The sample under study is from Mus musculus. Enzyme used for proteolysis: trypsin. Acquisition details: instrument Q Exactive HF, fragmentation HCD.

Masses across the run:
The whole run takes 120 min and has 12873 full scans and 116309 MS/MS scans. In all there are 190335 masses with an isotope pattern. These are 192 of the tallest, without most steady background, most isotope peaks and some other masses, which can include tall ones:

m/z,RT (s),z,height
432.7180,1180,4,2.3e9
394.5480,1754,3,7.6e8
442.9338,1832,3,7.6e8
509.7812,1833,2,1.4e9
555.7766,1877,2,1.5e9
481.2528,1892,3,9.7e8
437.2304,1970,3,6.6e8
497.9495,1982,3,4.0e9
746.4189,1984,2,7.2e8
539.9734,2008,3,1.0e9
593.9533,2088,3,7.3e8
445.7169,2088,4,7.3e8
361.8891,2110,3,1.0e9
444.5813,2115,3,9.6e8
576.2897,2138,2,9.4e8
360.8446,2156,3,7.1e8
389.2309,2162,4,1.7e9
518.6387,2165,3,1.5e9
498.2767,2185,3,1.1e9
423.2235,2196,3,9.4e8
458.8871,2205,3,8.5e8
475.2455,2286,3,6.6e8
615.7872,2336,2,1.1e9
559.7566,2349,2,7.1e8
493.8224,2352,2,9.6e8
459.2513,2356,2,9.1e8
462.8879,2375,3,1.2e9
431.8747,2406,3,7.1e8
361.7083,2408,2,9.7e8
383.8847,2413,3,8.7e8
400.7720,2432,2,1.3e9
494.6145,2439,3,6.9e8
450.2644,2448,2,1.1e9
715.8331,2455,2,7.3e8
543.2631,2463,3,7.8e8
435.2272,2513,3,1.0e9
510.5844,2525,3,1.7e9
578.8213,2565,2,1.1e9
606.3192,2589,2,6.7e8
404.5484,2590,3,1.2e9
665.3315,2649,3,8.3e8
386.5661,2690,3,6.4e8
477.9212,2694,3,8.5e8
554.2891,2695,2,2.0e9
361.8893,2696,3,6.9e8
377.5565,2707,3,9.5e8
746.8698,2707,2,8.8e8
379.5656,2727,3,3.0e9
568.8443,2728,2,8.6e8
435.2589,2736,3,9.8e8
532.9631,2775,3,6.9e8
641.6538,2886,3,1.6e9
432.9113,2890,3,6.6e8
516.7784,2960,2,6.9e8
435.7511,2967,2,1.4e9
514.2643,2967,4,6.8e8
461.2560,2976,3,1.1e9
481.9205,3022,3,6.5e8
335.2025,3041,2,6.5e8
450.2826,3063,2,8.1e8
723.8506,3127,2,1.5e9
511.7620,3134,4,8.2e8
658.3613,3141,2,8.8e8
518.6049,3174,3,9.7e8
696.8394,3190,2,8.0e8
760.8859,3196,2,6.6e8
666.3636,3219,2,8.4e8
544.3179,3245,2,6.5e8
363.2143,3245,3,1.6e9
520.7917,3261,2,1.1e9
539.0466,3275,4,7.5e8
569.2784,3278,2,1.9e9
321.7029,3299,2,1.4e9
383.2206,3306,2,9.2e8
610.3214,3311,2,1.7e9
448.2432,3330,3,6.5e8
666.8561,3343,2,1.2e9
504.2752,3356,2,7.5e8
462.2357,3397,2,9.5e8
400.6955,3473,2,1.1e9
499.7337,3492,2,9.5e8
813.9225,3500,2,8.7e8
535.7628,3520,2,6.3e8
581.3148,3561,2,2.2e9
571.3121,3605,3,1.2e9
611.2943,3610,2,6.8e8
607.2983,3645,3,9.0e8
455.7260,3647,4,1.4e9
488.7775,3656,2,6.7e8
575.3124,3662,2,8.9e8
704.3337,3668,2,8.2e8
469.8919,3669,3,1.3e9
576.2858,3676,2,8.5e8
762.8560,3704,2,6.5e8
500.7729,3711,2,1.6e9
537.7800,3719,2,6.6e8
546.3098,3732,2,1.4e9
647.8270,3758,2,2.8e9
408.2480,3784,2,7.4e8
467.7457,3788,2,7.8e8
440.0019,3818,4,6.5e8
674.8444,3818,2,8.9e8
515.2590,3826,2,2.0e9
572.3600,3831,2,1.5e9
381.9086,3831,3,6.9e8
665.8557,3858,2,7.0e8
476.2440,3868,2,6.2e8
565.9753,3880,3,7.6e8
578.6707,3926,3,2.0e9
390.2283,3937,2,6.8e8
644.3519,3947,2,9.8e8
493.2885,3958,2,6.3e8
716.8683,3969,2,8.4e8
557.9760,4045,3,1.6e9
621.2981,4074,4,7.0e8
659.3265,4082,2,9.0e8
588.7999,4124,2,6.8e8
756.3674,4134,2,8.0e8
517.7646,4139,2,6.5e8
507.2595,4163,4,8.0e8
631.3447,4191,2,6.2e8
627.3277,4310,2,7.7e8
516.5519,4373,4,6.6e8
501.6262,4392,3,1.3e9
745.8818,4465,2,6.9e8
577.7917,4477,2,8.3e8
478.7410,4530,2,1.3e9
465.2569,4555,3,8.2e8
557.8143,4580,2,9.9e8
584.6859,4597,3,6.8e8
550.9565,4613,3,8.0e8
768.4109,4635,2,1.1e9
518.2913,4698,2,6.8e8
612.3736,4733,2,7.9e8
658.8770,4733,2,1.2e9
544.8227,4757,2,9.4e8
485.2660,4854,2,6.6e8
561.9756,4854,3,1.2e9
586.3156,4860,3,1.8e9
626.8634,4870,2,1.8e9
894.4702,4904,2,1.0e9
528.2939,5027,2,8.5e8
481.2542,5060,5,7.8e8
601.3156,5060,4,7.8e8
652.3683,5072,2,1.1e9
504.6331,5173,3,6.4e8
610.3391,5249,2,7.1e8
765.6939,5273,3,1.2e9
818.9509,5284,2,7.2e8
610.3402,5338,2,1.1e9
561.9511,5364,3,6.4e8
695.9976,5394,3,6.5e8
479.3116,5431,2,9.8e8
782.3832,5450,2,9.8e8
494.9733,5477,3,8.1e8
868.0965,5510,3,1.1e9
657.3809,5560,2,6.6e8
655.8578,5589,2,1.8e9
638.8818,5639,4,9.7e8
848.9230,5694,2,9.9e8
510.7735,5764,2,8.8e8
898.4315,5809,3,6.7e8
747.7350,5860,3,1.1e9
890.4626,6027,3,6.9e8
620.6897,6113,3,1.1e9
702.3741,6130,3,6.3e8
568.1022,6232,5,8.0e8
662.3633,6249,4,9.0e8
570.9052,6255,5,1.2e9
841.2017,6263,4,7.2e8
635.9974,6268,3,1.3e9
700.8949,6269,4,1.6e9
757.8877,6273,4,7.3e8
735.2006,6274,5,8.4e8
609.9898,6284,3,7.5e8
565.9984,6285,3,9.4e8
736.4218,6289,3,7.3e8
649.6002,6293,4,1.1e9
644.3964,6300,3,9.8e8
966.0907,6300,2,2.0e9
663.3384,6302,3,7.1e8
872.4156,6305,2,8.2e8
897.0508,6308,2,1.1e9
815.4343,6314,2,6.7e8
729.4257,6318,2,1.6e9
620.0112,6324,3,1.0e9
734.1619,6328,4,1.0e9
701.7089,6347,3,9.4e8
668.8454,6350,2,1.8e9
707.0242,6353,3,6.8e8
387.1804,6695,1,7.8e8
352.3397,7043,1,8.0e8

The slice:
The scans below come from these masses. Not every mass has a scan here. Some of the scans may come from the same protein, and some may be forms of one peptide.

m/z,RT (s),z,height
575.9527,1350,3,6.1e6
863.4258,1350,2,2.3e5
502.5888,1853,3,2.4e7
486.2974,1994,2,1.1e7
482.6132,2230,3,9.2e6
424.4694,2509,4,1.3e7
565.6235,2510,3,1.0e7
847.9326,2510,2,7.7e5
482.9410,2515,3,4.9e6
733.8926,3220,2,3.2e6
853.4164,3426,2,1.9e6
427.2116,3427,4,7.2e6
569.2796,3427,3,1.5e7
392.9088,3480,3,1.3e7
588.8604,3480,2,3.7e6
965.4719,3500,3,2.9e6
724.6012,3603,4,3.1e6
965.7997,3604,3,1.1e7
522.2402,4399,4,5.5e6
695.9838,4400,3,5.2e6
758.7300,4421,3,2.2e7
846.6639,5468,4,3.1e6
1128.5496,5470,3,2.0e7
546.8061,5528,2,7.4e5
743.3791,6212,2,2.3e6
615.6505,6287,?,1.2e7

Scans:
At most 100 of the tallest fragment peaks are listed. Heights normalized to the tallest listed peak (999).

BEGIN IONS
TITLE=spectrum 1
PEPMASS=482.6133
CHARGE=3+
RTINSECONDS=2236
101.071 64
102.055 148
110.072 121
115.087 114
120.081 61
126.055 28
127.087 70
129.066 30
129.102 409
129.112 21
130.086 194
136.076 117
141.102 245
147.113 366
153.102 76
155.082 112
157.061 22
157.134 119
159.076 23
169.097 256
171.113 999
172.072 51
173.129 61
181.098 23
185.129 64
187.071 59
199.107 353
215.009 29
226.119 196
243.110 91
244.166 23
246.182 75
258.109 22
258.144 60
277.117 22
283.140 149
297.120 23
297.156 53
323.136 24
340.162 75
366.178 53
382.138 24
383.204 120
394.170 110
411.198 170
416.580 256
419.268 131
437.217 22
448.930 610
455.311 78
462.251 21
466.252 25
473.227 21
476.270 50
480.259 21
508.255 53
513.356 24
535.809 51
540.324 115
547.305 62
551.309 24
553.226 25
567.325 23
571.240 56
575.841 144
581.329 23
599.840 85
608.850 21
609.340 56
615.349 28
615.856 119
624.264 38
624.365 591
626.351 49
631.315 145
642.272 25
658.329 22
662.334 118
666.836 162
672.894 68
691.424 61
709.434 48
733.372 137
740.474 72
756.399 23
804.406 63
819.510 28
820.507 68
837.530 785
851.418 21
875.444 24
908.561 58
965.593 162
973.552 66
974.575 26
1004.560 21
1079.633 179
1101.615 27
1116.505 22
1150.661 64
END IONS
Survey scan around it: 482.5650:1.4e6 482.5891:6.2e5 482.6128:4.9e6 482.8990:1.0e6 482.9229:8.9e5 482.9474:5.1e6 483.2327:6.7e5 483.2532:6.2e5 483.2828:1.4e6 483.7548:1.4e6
Fragment assignments: 101.071 imm. Q; 129.066 int(GA); 129.102 y1-H2O; 129.112 imm. R; 130.086 y1-NH3; 141.102 int(PA-CO); 147.113 y1; 169.097 int(PA); 171.113 a2; 172.072 int(NG); 181.098 b2-H2O; 199.107 b2; 226.119 int(GAP); 243.110 int(ANG); 244.166 y4^2+; 258.144 y2-NH3; 283.140 int(PAN); 340.162 int(PANG); 411.198 int(PANGA); 416.580 y12^3+; 419.268 y7^2+; 437.217 int(PPANG); 448.930 y13^3+; 480.259 b10^2+; 508.255 int(PPANGA); 540.324 y10^2+; 567.325 y11-NH3^2+; 575.841 y11^2+; 615.856 y12-NH3^2+; 624.365 y12^2+; 672.894 y13^2+; 691.424 int(PPRVLQ); 740.474 y6; 820.507 y7-NH3; 837.530 y7; 908.561 y8; 965.593 y9; 1079.633 y10; 1150.661 y11
Sequences that fit:
  TPPANGAPPRVLQK, very high, 99%

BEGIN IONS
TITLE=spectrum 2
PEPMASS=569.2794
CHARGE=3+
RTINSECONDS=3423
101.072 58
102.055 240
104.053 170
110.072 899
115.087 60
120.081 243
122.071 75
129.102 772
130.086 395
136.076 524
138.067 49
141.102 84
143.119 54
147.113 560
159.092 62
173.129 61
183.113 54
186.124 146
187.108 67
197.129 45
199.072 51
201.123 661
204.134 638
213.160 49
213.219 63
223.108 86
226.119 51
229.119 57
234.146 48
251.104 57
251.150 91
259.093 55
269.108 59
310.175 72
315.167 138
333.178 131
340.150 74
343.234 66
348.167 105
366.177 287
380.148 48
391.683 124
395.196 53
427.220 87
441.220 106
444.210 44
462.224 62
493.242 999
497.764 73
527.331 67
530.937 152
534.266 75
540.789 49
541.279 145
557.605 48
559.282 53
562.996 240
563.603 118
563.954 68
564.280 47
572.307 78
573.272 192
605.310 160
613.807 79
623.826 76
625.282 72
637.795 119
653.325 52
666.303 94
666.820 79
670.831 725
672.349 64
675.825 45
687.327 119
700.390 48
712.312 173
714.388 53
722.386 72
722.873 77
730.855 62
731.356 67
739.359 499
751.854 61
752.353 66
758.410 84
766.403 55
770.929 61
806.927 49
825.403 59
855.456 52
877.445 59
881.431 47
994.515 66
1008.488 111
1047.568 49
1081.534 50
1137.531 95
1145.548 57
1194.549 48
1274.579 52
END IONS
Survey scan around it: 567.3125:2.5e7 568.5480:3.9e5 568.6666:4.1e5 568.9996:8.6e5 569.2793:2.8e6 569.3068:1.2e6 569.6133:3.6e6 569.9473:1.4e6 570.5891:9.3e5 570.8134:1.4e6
Fragment assignments: 102.055 imm. E; 104.053 imm. M; 110.072 imm. H; 129.102 y1-H2O; 130.086 y1-NH3; 136.076 imm. Y; 147.113 y1; 186.124 y2-H2O; 187.108 y2-NH3; 201.123 a2; 204.134 y2; 213.160 int(VI); 223.108 int(SY-CO); 229.119 b2; 251.104 int(SY); 251.150 int(LH); 259.093 int(EE); 269.108 int(HM); 315.167 y3-H2O; 333.178 y3; 348.167 b3-H2O; 366.177 b3; 380.148 int(SYE); 391.683 b6^2+; 441.220 b7^2+; 444.210 y4-H2O; 462.224 y4; 493.242 y12^3+; 497.764 b8^2+; 530.937 y13^3+; 540.789 y9^2+; 541.279 b9^2+; 563.603 prec-NH3^3+; 605.310 y10^2+; 613.807 b10-H2O^2+; 625.282 y5; 670.831 y11^2+; 687.327 b11^2+; 712.312 y6; 730.855 y12-NH3^2+; 731.356 y12-NH3^2+ M+1; 739.359 y12^2+; 751.854 b12^2+; 752.353 b12^2+ M+1; 825.403 y7; 881.431 b7; 994.515 b8; 1081.534 b9
Sequences that fit:
  DLHMERVISYEEGK, very high, 99%

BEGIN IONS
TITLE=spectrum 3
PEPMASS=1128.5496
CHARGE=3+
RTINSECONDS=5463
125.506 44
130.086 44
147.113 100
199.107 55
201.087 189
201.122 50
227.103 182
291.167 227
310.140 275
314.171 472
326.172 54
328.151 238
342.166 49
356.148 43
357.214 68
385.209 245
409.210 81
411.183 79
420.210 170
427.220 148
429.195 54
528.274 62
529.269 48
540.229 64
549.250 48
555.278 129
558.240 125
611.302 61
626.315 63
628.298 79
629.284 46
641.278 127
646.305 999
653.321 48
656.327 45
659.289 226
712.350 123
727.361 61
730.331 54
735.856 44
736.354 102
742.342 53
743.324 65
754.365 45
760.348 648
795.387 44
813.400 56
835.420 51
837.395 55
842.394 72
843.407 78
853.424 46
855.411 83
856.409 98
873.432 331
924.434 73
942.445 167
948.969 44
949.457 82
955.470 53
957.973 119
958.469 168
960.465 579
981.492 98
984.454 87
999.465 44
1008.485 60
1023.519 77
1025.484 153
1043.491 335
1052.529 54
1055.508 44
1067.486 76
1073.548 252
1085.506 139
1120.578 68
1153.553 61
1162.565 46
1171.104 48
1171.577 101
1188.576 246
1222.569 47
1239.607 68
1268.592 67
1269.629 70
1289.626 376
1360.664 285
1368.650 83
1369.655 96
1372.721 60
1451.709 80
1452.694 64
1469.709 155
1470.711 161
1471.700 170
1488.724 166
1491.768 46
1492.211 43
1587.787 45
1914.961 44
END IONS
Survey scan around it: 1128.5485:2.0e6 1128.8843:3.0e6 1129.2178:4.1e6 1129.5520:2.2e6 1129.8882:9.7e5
Fragment assignments: 130.086 y1-NH3; 147.113 y1; 199.107 int(TP); 201.087 b2; 201.122 int(TV); 227.103 int(PE); 291.167 y3; 310.140 int(PET-H2O); 314.171 b3; 326.172 int(PVE); 328.151 int(PET); 356.148 int(PEE); 357.214 a4; 385.209 b4; 420.210 y4; 427.220 int(ETPV); 429.195 int(PETT); 528.274 y10-H2O^2+; 549.250 y5; 555.278 int(PETVQ); 558.240 int(PETTE); 611.302 b6; 626.315 int(PETVQA); 628.298 y6-H2O; 629.284 y6-NH3; 646.305 y6; 659.289 int(PETTET); 712.350 b7; 735.856 y14-H2O^2+; 736.354 y14-NH3^2+; 742.342 y7-H2O; 743.324 y7-NH3; 760.348 y7; 795.387 b8-H2O; 813.400 b8; 856.409 y8-NH3; 873.432 y8; 924.434 b9-H2O; 942.445 b9; 948.969 y18-H2O^2+; 949.457 y18-NH3^2+; 957.973 y18^2+; 958.469 y18^2+ M+1; 960.465 y9; 1008.485 y19^2+; 1025.484 b10-H2O; 1043.491 b10; 1073.548 y10; 1162.565 y22-NH3^2+; 1188.576 y11; 1239.607 b12; 1289.626 y12; 1360.664 y13; 1368.650 b13; 1369.655 b13 M+1; 1469.709 b14; 1470.711 y14-H2O; 1471.700 y14-NH3; 1488.724 y14; 1587.787 y15
Sequences that fit:
  AELAPETTETPVETPETVQATDLSLNPEEGSK, very high, 99%

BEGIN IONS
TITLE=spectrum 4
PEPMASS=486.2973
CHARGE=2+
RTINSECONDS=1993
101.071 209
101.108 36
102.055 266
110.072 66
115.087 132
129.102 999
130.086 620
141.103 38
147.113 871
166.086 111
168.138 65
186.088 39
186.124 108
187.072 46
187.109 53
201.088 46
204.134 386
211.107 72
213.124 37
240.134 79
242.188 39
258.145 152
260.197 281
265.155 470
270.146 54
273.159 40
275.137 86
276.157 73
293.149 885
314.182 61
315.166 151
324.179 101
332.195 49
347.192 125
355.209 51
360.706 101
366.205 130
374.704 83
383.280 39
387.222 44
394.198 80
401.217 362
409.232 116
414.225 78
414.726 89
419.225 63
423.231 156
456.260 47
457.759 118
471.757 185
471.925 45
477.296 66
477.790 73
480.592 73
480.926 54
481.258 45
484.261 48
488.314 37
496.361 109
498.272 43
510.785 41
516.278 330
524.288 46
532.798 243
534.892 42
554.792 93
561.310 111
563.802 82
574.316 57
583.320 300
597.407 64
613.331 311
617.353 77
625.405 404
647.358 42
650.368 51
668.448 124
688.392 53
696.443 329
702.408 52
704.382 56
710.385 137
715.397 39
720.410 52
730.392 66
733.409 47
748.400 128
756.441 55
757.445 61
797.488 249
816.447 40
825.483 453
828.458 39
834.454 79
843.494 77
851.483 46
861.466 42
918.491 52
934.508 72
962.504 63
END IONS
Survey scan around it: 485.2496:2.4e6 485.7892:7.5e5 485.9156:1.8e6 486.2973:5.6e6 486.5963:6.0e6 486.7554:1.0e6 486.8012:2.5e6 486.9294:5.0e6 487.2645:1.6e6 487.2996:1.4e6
Fragment assignments: 101.108 imm. K; 102.055 imm. E; 129.102 y1-H2O; 130.086 y1-NH3; 147.113 y1; 258.145 y2-H2O; 276.157 y2; 347.192 y3; 383.280 b3; 477.296 prec-H2O^2+; 477.790 prec-NH3^2+; 496.361 b4; 597.407 a5; 625.405 b5; 668.448 a6; 696.443 b6; 702.408 y6; 797.488 y7-H2O; 825.483 b7
Sequences that fit:
  RIILEAEK, very high, 99%

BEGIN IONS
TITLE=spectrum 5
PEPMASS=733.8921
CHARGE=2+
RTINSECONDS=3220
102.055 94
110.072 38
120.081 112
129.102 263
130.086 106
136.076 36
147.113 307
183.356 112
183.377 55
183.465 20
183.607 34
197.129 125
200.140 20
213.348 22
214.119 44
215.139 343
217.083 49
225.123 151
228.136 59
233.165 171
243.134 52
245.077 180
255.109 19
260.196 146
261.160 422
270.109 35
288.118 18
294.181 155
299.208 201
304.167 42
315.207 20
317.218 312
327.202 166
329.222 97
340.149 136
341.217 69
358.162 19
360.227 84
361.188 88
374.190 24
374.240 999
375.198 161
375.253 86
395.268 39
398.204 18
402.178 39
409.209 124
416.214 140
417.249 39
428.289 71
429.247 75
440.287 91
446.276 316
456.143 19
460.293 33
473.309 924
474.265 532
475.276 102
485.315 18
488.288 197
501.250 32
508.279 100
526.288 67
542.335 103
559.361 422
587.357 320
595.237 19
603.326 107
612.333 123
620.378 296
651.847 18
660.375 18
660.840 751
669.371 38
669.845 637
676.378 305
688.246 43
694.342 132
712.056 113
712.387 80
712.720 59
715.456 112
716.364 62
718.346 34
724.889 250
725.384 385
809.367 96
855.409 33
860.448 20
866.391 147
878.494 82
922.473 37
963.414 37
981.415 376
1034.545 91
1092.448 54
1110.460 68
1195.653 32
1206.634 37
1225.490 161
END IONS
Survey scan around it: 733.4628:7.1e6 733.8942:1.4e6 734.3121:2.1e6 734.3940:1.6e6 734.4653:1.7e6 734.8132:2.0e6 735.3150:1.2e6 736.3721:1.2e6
Fragment assignments: none
Sequences that fit: not identified

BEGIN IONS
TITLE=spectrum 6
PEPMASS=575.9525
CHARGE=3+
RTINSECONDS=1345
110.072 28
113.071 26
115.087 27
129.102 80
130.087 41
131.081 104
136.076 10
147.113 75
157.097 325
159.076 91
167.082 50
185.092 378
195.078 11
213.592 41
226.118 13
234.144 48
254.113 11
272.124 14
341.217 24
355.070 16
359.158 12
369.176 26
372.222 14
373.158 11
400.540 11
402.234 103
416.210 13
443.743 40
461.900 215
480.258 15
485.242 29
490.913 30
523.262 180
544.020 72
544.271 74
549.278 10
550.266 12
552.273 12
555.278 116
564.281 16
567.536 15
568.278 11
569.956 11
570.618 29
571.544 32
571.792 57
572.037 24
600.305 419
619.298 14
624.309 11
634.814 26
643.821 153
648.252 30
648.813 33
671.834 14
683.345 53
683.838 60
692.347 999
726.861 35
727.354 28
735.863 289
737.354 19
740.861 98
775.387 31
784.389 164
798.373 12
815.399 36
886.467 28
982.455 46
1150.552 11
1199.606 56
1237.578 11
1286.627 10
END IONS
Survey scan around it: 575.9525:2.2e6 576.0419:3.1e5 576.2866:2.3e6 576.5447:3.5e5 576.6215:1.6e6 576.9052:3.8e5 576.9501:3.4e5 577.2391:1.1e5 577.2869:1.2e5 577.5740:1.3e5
Fragment assignments: 129.102 y1-H2O; 130.087 y1-NH3; 131.081 a2; 147.113 y1; 157.097 int(SP-CO); 159.076 b2; 167.082 int(SP-H2O); 185.092 int(SP); 234.144 y2; 254.113 int(SPS-H2O); 272.124 int(SPS); 369.176 int(SPSP); 402.234 y4; 443.743 y8^2+; 490.913 y14^3+; 523.262 y15^3+; 552.273 y16^3+; 569.956 prec-H2O^3+; 600.305 y11^2+; 634.814 y12-H2O^2+; 643.821 y12^2+; 683.345 y13-H2O^2+; 683.838 y13-NH3^2+; 692.347 y13^2+; 726.861 y14-H2O^2+; 727.354 y14-NH3^2+; 735.863 y14^2+; 775.387 y15-H2O^2+; 784.389 y15^2+; 886.467 y8; 1199.606 y11; 1286.627 y12
Sequences that fit:
  ASPSPSPSEARQEPASK, very high, 99%

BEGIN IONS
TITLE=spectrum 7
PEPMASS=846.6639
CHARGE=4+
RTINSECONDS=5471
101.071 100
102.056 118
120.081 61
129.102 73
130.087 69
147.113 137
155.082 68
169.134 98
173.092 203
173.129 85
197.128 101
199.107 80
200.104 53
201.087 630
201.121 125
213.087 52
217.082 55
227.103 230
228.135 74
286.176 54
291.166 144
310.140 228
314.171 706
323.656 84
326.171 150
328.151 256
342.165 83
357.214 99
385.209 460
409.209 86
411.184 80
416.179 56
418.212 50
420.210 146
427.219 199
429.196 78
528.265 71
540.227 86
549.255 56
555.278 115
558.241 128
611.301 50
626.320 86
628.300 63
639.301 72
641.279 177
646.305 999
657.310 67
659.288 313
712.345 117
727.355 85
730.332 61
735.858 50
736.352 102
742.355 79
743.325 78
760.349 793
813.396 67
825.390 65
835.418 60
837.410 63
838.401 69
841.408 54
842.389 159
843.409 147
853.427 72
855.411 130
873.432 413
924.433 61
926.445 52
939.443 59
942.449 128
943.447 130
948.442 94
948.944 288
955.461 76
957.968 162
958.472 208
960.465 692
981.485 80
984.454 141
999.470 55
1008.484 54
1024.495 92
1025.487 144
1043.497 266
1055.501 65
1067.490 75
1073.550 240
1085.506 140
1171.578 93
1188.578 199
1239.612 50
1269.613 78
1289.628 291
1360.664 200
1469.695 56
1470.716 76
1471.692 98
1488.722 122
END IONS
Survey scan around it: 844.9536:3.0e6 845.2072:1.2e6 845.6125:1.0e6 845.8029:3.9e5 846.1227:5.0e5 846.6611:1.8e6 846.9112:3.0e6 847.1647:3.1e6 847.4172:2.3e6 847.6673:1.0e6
The same neutral mass as scan 3, at another charge and at about the same time. Shared peaks include that scan's y9, y10, y11, y12, y13, y14, y18^2+ and y19^2+.
Fragment assignments: 101.071 imm. Q; 102.056 imm. E; 129.102 y1-H2O; 130.087 y1-NH3; 147.113 y1; 169.134 int(PV-CO); 173.092 a2; 197.128 int(PV); 199.107 int(TP); 200.104 int(QA); 201.087 b2; 217.082 int(TD); 227.103 int(PE); 228.135 int(VQ); 286.176 a3; 291.166 y3; 310.140 int(PET-H2O); 314.171 b3; 323.656 y6^2+; 326.171 int(PVE); 328.151 int(PET); 357.214 a4; 385.209 b4; 416.179 int(QATD); 420.210 y4; 427.219 int(ETPV); 429.196 int(PETT); 549.255 y5; 555.278 int(PETVQ); 558.241 int(PETTE); 611.301 b6; 628.300 y6-H2O; 646.305 y6; 659.288 int(PETTET); 712.345 b7; 735.858 y14-H2O^2+; 736.352 y14-NH3^2+; 743.325 y7-NH3; 760.349 y7; 813.396 b8; 873.432 y8; 924.433 b9-H2O; 942.449 b9; 943.447 y9-NH3; 957.968 y18^2+; 958.472 y18^2+ M+1; 960.465 y9; 1008.484 y19^2+; 1025.487 b10-H2O; 1043.497 b10; 1073.550 y10; 1188.578 y11; 1239.612 b12; 1289.628 y12; 1360.664 y13; 1469.695 b14; 1470.716 y14-H2O; 1471.692 y14-NH3; 1488.722 y14
Sequences that fit:
  AELAPETTETPVETPETVQATDLSLNPEEGSK, very high, 99%

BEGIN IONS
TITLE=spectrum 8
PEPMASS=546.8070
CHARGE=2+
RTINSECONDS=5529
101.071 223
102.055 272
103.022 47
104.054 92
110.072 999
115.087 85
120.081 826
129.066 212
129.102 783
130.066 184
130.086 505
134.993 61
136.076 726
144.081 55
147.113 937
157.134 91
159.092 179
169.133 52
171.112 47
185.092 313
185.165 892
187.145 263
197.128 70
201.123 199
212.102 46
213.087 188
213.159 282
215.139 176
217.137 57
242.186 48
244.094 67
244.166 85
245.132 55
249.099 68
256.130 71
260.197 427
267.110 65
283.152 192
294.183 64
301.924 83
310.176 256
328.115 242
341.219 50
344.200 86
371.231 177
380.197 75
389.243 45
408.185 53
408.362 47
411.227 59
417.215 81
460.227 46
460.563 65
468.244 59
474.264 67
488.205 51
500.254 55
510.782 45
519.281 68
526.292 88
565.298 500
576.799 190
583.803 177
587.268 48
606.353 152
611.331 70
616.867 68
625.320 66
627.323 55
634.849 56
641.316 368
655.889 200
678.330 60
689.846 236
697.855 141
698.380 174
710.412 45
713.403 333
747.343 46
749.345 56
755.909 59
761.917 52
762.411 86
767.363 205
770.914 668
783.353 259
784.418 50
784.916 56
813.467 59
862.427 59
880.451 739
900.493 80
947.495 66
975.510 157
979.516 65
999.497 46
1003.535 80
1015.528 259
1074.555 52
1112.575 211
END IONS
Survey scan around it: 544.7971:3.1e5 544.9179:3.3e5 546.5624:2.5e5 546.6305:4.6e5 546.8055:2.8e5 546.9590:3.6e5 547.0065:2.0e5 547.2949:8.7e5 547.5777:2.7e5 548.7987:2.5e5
Fragment assignments: none
Sequences that fit: no reliable match

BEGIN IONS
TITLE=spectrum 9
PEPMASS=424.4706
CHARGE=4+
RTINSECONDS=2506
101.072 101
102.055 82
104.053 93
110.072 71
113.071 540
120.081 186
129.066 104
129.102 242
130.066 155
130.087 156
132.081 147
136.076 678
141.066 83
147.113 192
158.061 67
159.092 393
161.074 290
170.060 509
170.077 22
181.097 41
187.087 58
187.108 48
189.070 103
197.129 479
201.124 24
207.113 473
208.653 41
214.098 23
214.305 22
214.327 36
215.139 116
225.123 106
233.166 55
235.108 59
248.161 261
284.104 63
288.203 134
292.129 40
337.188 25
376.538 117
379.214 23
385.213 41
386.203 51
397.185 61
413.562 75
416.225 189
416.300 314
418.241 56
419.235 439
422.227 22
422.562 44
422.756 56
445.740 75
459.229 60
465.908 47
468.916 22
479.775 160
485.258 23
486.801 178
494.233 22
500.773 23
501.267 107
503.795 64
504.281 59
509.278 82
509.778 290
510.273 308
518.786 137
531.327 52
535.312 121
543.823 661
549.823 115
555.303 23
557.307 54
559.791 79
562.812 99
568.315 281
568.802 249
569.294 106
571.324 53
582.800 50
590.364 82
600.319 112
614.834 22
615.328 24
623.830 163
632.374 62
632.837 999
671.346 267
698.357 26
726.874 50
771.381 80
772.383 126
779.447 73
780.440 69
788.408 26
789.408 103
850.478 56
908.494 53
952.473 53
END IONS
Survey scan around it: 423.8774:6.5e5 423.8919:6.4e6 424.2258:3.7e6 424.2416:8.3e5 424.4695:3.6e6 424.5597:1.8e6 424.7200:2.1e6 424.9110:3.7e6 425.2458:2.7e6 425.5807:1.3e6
Fragment assignments: 102.055 a1; 104.053 imm. M; 129.102 y1-H2O; 130.087 y1-NH3; 136.076 imm. Y; 147.113 y1; 208.653 y3^2+; 215.139 a2; 225.123 b2-H2O; 379.214 y9^3+; 416.300 y3; 422.227 y10^3+; 465.908 y11^3+; 503.795 y8^2+; 568.315 y9^2+; 590.364 y5; 623.830 y10-H2O^2+; 632.837 y10^2+; 698.357 y11^2+; 726.874 y12^2+; 850.478 y7
Sequences that fit:
  ELGMEERPYSSRLK, very high, 99%

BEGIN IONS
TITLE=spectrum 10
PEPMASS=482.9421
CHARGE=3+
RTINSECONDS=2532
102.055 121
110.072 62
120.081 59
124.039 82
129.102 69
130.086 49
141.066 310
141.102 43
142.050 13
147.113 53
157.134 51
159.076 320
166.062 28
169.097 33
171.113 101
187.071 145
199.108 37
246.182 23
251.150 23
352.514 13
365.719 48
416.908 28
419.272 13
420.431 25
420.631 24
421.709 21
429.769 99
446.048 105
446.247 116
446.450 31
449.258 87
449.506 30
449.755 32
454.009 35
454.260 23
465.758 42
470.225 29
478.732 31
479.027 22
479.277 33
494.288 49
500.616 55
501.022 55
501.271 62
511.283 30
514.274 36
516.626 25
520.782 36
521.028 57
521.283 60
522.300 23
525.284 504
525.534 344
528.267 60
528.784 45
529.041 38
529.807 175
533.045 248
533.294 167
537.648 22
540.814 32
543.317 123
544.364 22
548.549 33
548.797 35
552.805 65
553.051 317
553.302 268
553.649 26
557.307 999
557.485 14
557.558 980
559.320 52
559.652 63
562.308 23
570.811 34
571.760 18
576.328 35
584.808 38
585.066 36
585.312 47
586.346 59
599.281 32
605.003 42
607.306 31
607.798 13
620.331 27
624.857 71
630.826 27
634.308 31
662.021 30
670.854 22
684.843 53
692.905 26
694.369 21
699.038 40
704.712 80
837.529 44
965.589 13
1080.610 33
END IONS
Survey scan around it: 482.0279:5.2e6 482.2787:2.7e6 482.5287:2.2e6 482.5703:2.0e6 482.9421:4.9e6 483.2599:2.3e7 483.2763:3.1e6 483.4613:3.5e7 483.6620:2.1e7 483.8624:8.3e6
Against scan 1, this peptide measures about 0.99 Da heavier. The peaks in common include that scan's b2, y1, y7, y7^2+ and y9. Shifted by that mass, divided by the ion's charge: scan 1's y10 to 1080.610, y10^2+ to 540.814, y11^2+ to 576.328, y12^2+ to 624.857, y12^3+ to 416.908.
Fragment assignments: 129.102 y1-H2O; 130.086 y1-NH3; 147.113 y1; 171.113 a2; 199.108 b2; 416.908 y12^3+; 419.272 y7^2+; 449.258 y13^3+; 540.814 y10^2+; 576.328 y11^2+; 624.857 y12^2+; 837.529 y7; 965.589 y9; 1080.610 y10
Sequences that fit:
  TPPAN(+0.98)GAPPRVLQK, moderate, 65%

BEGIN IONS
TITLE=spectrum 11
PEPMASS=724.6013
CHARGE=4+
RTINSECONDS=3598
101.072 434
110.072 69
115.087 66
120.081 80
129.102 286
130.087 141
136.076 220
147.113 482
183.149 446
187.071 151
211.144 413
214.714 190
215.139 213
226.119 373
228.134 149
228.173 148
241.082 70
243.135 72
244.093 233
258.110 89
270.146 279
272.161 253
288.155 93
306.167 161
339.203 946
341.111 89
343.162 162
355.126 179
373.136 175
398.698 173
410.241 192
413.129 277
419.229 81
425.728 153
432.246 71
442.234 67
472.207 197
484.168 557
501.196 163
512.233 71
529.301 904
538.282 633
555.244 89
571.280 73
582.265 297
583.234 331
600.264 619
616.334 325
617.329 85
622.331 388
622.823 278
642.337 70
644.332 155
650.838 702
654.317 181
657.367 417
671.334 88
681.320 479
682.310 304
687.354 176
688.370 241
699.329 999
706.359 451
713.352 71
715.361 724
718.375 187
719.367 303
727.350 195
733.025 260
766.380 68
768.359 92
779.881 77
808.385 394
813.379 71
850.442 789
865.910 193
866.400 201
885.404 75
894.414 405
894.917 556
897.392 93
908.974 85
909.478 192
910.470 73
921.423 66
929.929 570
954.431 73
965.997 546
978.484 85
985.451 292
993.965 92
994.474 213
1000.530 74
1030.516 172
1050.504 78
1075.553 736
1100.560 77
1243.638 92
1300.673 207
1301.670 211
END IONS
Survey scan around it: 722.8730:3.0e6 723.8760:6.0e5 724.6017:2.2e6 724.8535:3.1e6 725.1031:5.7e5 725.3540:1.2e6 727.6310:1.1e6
Fragment assignments: 101.072 a1; 110.072 imm. H; 129.102 y1-H2O; 130.087 y1-NH3; 147.113 y1; 183.149 int(PL-CO); 187.071 int(GE); 211.144 int(PL); 226.119 int(PQ); 228.134 int(GAV); 241.082 b2-NH3; 244.093 int(N(+0.98)GA); 258.110 b2; 339.203 int(PLQ); 343.162 int(N(+0.98)GAV); 355.126 b3-H2O; 373.136 b3; 410.241 int(PLQA); 413.129 b4-NH3; 425.728 y8^2+; 432.246 y4; 484.168 b5-NH3; 501.196 b5; 529.301 y5; 538.282 y10^2+; 583.234 b6-NH3; 600.264 b6; 616.334 y6; 622.331 y12^2+; 650.838 y13^2+; 671.334 a7; 681.320 b7-H2O; 682.310 b7-NH3; 699.329 b7; 706.359 y14-H2O^2+; 715.361 y14^2+; 733.025 y22^3+; 779.881 y15^2+; 808.385 y16^2+; 850.442 y8; 865.910 y17^2+; 885.404 y18-H2O^2+; 894.414 y18^2+; 894.917 y18^2+ M+1; 909.478 b9; 921.423 y19-NH3^2+; 929.929 y19^2+; 985.451 y20-NH3^2+; 993.965 y20^2+; 994.474 y20^2+ M+1; 1050.504 y21^2+; 1075.553 y10; 1243.638 y12; 1300.673 y13; 1301.670 y13 M+1
Sequences that fit:
  QEN(+0.98)GAVVPLQAGDGEEGPAPQPHSPPSTK, very high, 98%

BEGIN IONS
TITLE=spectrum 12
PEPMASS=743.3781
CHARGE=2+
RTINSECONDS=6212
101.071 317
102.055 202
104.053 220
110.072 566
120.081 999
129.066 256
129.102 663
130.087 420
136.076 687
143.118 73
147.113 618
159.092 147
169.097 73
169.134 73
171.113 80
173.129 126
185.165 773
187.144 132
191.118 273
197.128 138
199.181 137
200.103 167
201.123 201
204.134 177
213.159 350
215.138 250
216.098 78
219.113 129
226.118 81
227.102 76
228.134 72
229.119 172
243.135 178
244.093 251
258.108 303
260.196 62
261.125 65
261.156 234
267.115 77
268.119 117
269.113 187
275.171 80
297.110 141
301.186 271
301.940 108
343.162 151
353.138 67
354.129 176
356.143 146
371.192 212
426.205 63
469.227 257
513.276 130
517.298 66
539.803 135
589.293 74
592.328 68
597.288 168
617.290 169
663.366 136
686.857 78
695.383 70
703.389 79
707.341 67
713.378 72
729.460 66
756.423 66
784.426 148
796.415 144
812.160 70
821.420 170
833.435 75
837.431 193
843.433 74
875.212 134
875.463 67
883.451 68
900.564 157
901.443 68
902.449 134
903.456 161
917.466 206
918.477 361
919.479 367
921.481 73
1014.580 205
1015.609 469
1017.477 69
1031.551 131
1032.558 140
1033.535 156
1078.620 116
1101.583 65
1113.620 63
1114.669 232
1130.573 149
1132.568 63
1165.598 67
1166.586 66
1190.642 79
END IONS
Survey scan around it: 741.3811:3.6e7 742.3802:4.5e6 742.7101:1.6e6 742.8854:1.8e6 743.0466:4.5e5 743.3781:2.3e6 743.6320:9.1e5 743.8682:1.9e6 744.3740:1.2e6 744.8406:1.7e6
Fragment assignments: 101.071 a1; 102.055 imm. E; 129.102 y1-H2O; 130.087 y1-NH3; 147.113 y1; 275.171 y2; 517.298 y4; 902.449 y7; 1017.477 y8
Sequences that fit:
  QQLVDQEQELQK, low, 50%
  IGQPGDPGFPGMKGK, very low, 5%
More than one sequence is compatible with the scan.

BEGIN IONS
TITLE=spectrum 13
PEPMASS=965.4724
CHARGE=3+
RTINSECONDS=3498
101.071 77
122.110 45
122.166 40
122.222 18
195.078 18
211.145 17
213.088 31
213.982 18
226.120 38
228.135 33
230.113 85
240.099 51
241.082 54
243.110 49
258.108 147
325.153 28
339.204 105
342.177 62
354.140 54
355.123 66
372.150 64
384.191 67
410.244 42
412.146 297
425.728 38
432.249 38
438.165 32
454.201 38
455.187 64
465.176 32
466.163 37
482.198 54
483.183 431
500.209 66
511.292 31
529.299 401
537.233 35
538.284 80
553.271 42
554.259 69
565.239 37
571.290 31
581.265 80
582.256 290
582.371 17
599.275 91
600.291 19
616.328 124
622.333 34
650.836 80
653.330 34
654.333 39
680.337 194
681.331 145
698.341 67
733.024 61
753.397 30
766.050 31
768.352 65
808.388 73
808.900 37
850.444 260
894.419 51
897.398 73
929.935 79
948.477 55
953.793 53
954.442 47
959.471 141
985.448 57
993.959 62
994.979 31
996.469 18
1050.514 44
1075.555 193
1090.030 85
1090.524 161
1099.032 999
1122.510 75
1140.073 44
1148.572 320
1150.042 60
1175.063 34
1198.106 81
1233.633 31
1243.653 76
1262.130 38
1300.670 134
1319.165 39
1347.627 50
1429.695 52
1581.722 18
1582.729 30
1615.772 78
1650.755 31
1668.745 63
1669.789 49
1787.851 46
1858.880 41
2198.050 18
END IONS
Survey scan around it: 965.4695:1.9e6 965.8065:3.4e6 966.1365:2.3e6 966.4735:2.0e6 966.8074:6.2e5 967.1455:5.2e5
Compared with scan 11, the neutral mass is about 0.98 Da lighter. Recurring here: that scan's y12^2+, y13, y13^2+, y16^2+, y18^2+, y19^2+, y20^2+ and y21^2+. Shifted by that mass: that scan's b3 to 372.150, b5 to 500.209, b6 to 599.275, b7 to 698.341.
Fragment assignments: 101.071 a1; 211.145 int(PL); 226.120 int(PQ); 228.135 int(GAV); 230.113 a2; 240.099 b2-H2O; 241.082 b2-NH3; 243.110 int(NGA); 258.108 b2; 339.204 int(PLQ); 342.177 int(NGAV); 354.140 b3-H2O; 355.123 b3-NH3; 372.150 b3; 410.244 int(PLQA); 412.146 b4-NH3; 425.728 y8^2+; 432.249 y4; 482.198 b5-H2O; 483.183 b5-NH3; 500.209 b5; 511.292 y5-H2O; 529.299 y5; 538.284 y10^2+; 581.265 b6-H2O; 582.256 b6-NH3; 599.275 b6; 616.328 y6; 622.333 y12^2+; 650.836 y13^2+; 680.337 b7-H2O; 681.331 b7-NH3; 698.341 b7; 753.397 y7; 808.388 y16^2+; 850.444 y8; 894.419 y18^2+; 929.935 y19^2+; 959.471 prec-H2O^3+; 985.448 y20-NH3^2+; 993.959 y20^2+; 1050.514 y21^2+; 1075.555 y10; 1090.030 y22-H2O^2+; 1090.524 y22-NH3^2+; 1099.032 y22^2+; 1140.073 y23-NH3^2+; 1148.572 y23^2+; 1175.063 b24-NH3^2+; 1198.106 y24^2+; 1233.633 y25^2+; 1243.653 y12; 1262.130 y26^2+; 1300.670 y13; 1319.165 y27^2+; 1429.695 y14; 1615.772 y16; 1787.851 y18; 1858.880 y19
Sequences that fit:
  QENGAVVPLQAGDGEEGPAPQPHSPPSTK, very high, 99%

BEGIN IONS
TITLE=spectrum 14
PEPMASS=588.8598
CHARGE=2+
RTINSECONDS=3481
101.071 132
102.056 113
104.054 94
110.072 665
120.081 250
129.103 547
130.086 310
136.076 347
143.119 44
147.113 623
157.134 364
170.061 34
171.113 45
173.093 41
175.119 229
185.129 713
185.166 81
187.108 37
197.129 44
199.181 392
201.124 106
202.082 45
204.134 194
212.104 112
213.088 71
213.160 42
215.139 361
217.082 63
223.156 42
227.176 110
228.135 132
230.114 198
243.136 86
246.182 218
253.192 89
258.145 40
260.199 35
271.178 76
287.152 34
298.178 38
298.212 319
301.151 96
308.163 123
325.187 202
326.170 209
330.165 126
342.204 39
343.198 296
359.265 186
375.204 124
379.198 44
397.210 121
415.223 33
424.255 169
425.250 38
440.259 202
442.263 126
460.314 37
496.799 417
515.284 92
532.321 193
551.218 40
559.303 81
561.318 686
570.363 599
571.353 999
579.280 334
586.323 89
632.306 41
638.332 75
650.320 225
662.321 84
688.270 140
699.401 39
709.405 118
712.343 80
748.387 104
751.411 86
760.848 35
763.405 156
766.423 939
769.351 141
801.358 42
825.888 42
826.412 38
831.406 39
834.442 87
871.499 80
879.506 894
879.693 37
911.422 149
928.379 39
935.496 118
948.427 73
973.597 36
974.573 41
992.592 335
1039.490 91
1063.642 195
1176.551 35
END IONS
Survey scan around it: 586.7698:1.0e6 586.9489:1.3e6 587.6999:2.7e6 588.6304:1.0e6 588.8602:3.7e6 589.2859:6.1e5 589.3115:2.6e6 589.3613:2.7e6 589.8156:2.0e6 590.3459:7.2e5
Fragment assignments: 129.103 y1-H2O; 130.086 y1-NH3; 136.076 imm. Y; 147.113 y1; 157.134 a2; 185.129 b2; 187.108 y2-NH3; 204.134 y2; 298.212 b3; 375.204 y7-NH3^2+; 440.259 y8^2+; 496.799 y9^2+; 532.321 y10^2+; 709.405 y6; 766.423 y7; 879.506 y8; 973.597 b9; 974.573 y9-H2O; 992.592 y9; 1063.642 y10
Sequences that fit:
  IAILGYRSVGK, very high, 99%

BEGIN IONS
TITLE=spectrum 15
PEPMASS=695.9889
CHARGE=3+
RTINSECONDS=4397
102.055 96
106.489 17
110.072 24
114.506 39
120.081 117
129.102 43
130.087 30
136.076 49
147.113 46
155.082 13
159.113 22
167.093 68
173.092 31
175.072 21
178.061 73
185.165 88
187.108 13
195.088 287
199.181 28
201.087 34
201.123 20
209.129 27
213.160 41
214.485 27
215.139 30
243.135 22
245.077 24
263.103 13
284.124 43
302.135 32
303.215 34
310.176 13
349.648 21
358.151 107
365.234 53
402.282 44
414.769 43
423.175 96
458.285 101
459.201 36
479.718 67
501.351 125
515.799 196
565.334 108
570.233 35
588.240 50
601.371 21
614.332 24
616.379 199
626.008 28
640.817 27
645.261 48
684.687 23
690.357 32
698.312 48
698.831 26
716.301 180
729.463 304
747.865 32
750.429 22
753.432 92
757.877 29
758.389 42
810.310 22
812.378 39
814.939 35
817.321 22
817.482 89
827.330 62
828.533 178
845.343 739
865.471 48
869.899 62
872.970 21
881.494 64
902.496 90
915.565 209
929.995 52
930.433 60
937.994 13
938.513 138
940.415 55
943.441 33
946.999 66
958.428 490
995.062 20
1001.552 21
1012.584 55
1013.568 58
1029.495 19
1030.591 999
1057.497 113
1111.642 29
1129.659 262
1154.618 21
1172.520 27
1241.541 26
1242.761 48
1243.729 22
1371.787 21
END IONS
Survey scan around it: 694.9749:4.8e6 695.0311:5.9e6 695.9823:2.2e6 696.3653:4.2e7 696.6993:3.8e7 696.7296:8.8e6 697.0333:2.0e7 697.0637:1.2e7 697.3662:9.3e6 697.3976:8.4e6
Fragment assignments: 102.055 a1; 110.072 imm. H; 120.081 imm. F; 129.102 y1-H2O; 130.087 y1-NH3; 136.076 imm. Y; 147.113 y1; 173.092 a2; 201.087 b2; 310.176 y2; 640.817 y10^2+; 716.301 b12-NH3^2+; 747.865 y12^2+; 812.378 y13^2+; 869.899 y14^2+; 943.441 y15^2+
Sequences that fit:
  EAFDEVDMAHRFAQEYK, high, 90%
Likely co-fragmented peptide: GHYTEGAELVDSVLDVVRK (3+, m/z 696.37): 195.088 b2; 303.215 y2; 358.151 b3; 402.282 y3; 459.201 b4; 501.351 y4; 588.240 b5; 616.379 y5; 645.261 b6; 729.463 y6; 828.533 y7; 845.343 b8; 915.565 y8; 958.428 b9; 1030.591 y9; 1057.497 b10; 1129.659 y10; 1172.520 b11; 1371.787 y12

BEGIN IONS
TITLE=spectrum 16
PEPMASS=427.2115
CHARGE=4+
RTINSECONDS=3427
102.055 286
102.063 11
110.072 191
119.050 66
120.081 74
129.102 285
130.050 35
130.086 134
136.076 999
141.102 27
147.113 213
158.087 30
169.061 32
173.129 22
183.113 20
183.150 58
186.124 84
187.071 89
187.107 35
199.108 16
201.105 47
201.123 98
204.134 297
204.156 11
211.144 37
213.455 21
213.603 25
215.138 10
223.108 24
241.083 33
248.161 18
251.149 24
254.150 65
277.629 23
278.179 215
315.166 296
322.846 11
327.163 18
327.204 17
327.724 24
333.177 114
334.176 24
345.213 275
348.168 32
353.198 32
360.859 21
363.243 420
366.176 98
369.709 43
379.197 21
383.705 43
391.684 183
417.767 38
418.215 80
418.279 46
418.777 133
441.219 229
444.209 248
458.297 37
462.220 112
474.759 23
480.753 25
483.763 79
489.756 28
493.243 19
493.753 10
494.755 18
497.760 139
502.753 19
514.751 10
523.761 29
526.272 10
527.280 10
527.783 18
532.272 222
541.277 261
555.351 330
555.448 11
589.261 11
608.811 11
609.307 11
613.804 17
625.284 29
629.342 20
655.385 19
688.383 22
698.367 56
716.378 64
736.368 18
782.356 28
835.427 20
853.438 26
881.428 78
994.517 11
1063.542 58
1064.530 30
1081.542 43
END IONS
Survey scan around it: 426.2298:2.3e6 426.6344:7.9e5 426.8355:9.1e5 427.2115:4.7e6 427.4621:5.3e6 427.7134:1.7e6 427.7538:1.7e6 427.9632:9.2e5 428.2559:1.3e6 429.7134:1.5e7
The same neutral mass as scan 2, at another charge and at about the same time. Shared peaks include scan 2's b9, b9^2+, y1, y2, y3, y4, y5 and y12^3+.
Fragment assignments: 102.055 imm. E; 110.072 imm. H; 129.102 y1-H2O; 130.086 y1-NH3; 136.076 imm. Y; 147.113 y1; 158.087 y3-H2O^2+; 169.061 int(EG-H2O); 186.124 y2-H2O; 187.071 int(EG); 187.107 y2-NH3; 201.123 a2; 204.134 y2; 251.149 int(LH); 315.166 y3-H2O; 333.177 y3; 348.168 b3-H2O; 360.859 y9^3+; 366.176 b3; 391.684 b6^2+; 441.219 b7^2+; 444.209 y4-H2O; 462.220 y4; 493.243 y12^3+; 497.760 b8^2+; 532.272 b9-H2O^2+; 541.277 b9^2+; 613.804 b10-H2O^2+; 625.284 y5; 782.356 b6; 853.438 a7; 881.428 b7; 994.517 b8; 1063.542 b9-H2O; 1081.542 b9
Sequences that fit:
  DLHMERVISYEEGK, very high, 99%

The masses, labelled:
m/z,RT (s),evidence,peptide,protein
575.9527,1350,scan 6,ASPSPSPSEARQEPASK,Prrt2
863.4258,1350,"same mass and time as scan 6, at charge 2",ASPSPSPSEARQEPASK,Prrt2
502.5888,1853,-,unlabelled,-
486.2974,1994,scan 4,RIILEAEK,Rheb
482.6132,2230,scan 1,TPPANGAPPRVLQK,Prrt2
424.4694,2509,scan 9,ELGMEERPYSSRLK,Adprs
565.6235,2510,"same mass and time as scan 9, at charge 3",ELGMEERPYSSRLK,Adprs
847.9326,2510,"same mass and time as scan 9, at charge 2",ELGMEERPYSSRLK,Adprs
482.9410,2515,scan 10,TPPAN(+0.98)GAPPRVLQK (uncertain),"Prrt2, if the peptide is right"
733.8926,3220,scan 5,unlabelled,-
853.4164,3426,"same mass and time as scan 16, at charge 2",DLHMERVISYEEGK,Rheb
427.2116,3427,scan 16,DLHMERVISYEEGK,Rheb
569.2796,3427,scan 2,DLHMERVISYEEGK,Rheb
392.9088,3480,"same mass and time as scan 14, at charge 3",IAILGYRSVGK,Rheb
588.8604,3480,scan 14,IAILGYRSVGK,Rheb
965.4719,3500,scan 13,QENGAVVPLQAGDGEEGPAPQPHSPPSTK,Prrt2
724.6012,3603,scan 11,QEN(+0.98)GAVVPLQAGDGEEGPAPQPHSPPSTK,Prrt2
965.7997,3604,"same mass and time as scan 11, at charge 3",QEN(+0.98)GAVVPLQAGDGEEGPAPQPHSPPSTK,Prrt2
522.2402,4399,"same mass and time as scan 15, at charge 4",EAFDEVDMAHRFAQEYK,Adprs
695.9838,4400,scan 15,EAFDEVDMAHRFAQEYK,Adprs
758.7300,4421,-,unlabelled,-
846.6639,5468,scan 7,AELAPETTETPVETPETVQATDLSLNPEEGSK,Prrt2
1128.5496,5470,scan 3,AELAPETTETPVETPETVQATDLSLNPEEGSK,Prrt2
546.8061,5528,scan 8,unlabelled,-
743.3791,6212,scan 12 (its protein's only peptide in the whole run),QQLVDQEQELQK (uncertain),"Cdk5rap2, if the peptide is right (rests on one peptide)"
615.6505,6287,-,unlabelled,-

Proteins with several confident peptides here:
- Scans 1, 3, 6, 7, 11 and 13: 4 peptides of Proline-rich transmembrane protein 2 (Prrt2, E9PUL5). These scans cover residues 65-113 and 185-227 of its 346 residues. Scan 10 may belong here too.
- Scans 2, 4, 14 and 16: 3 peptides of GTP-binding protein Rheb (Rheb, Q921J2). These scans cover residues 9-19, 122-135 and 162-169 of its 184 residues.
- Scans 9 and 15: 2 peptides of ADP-ribosylhydrolase ARH3 (Adprs, Q8CG72). These scans cover residues 99-115 and 240-253 of its 370 residues.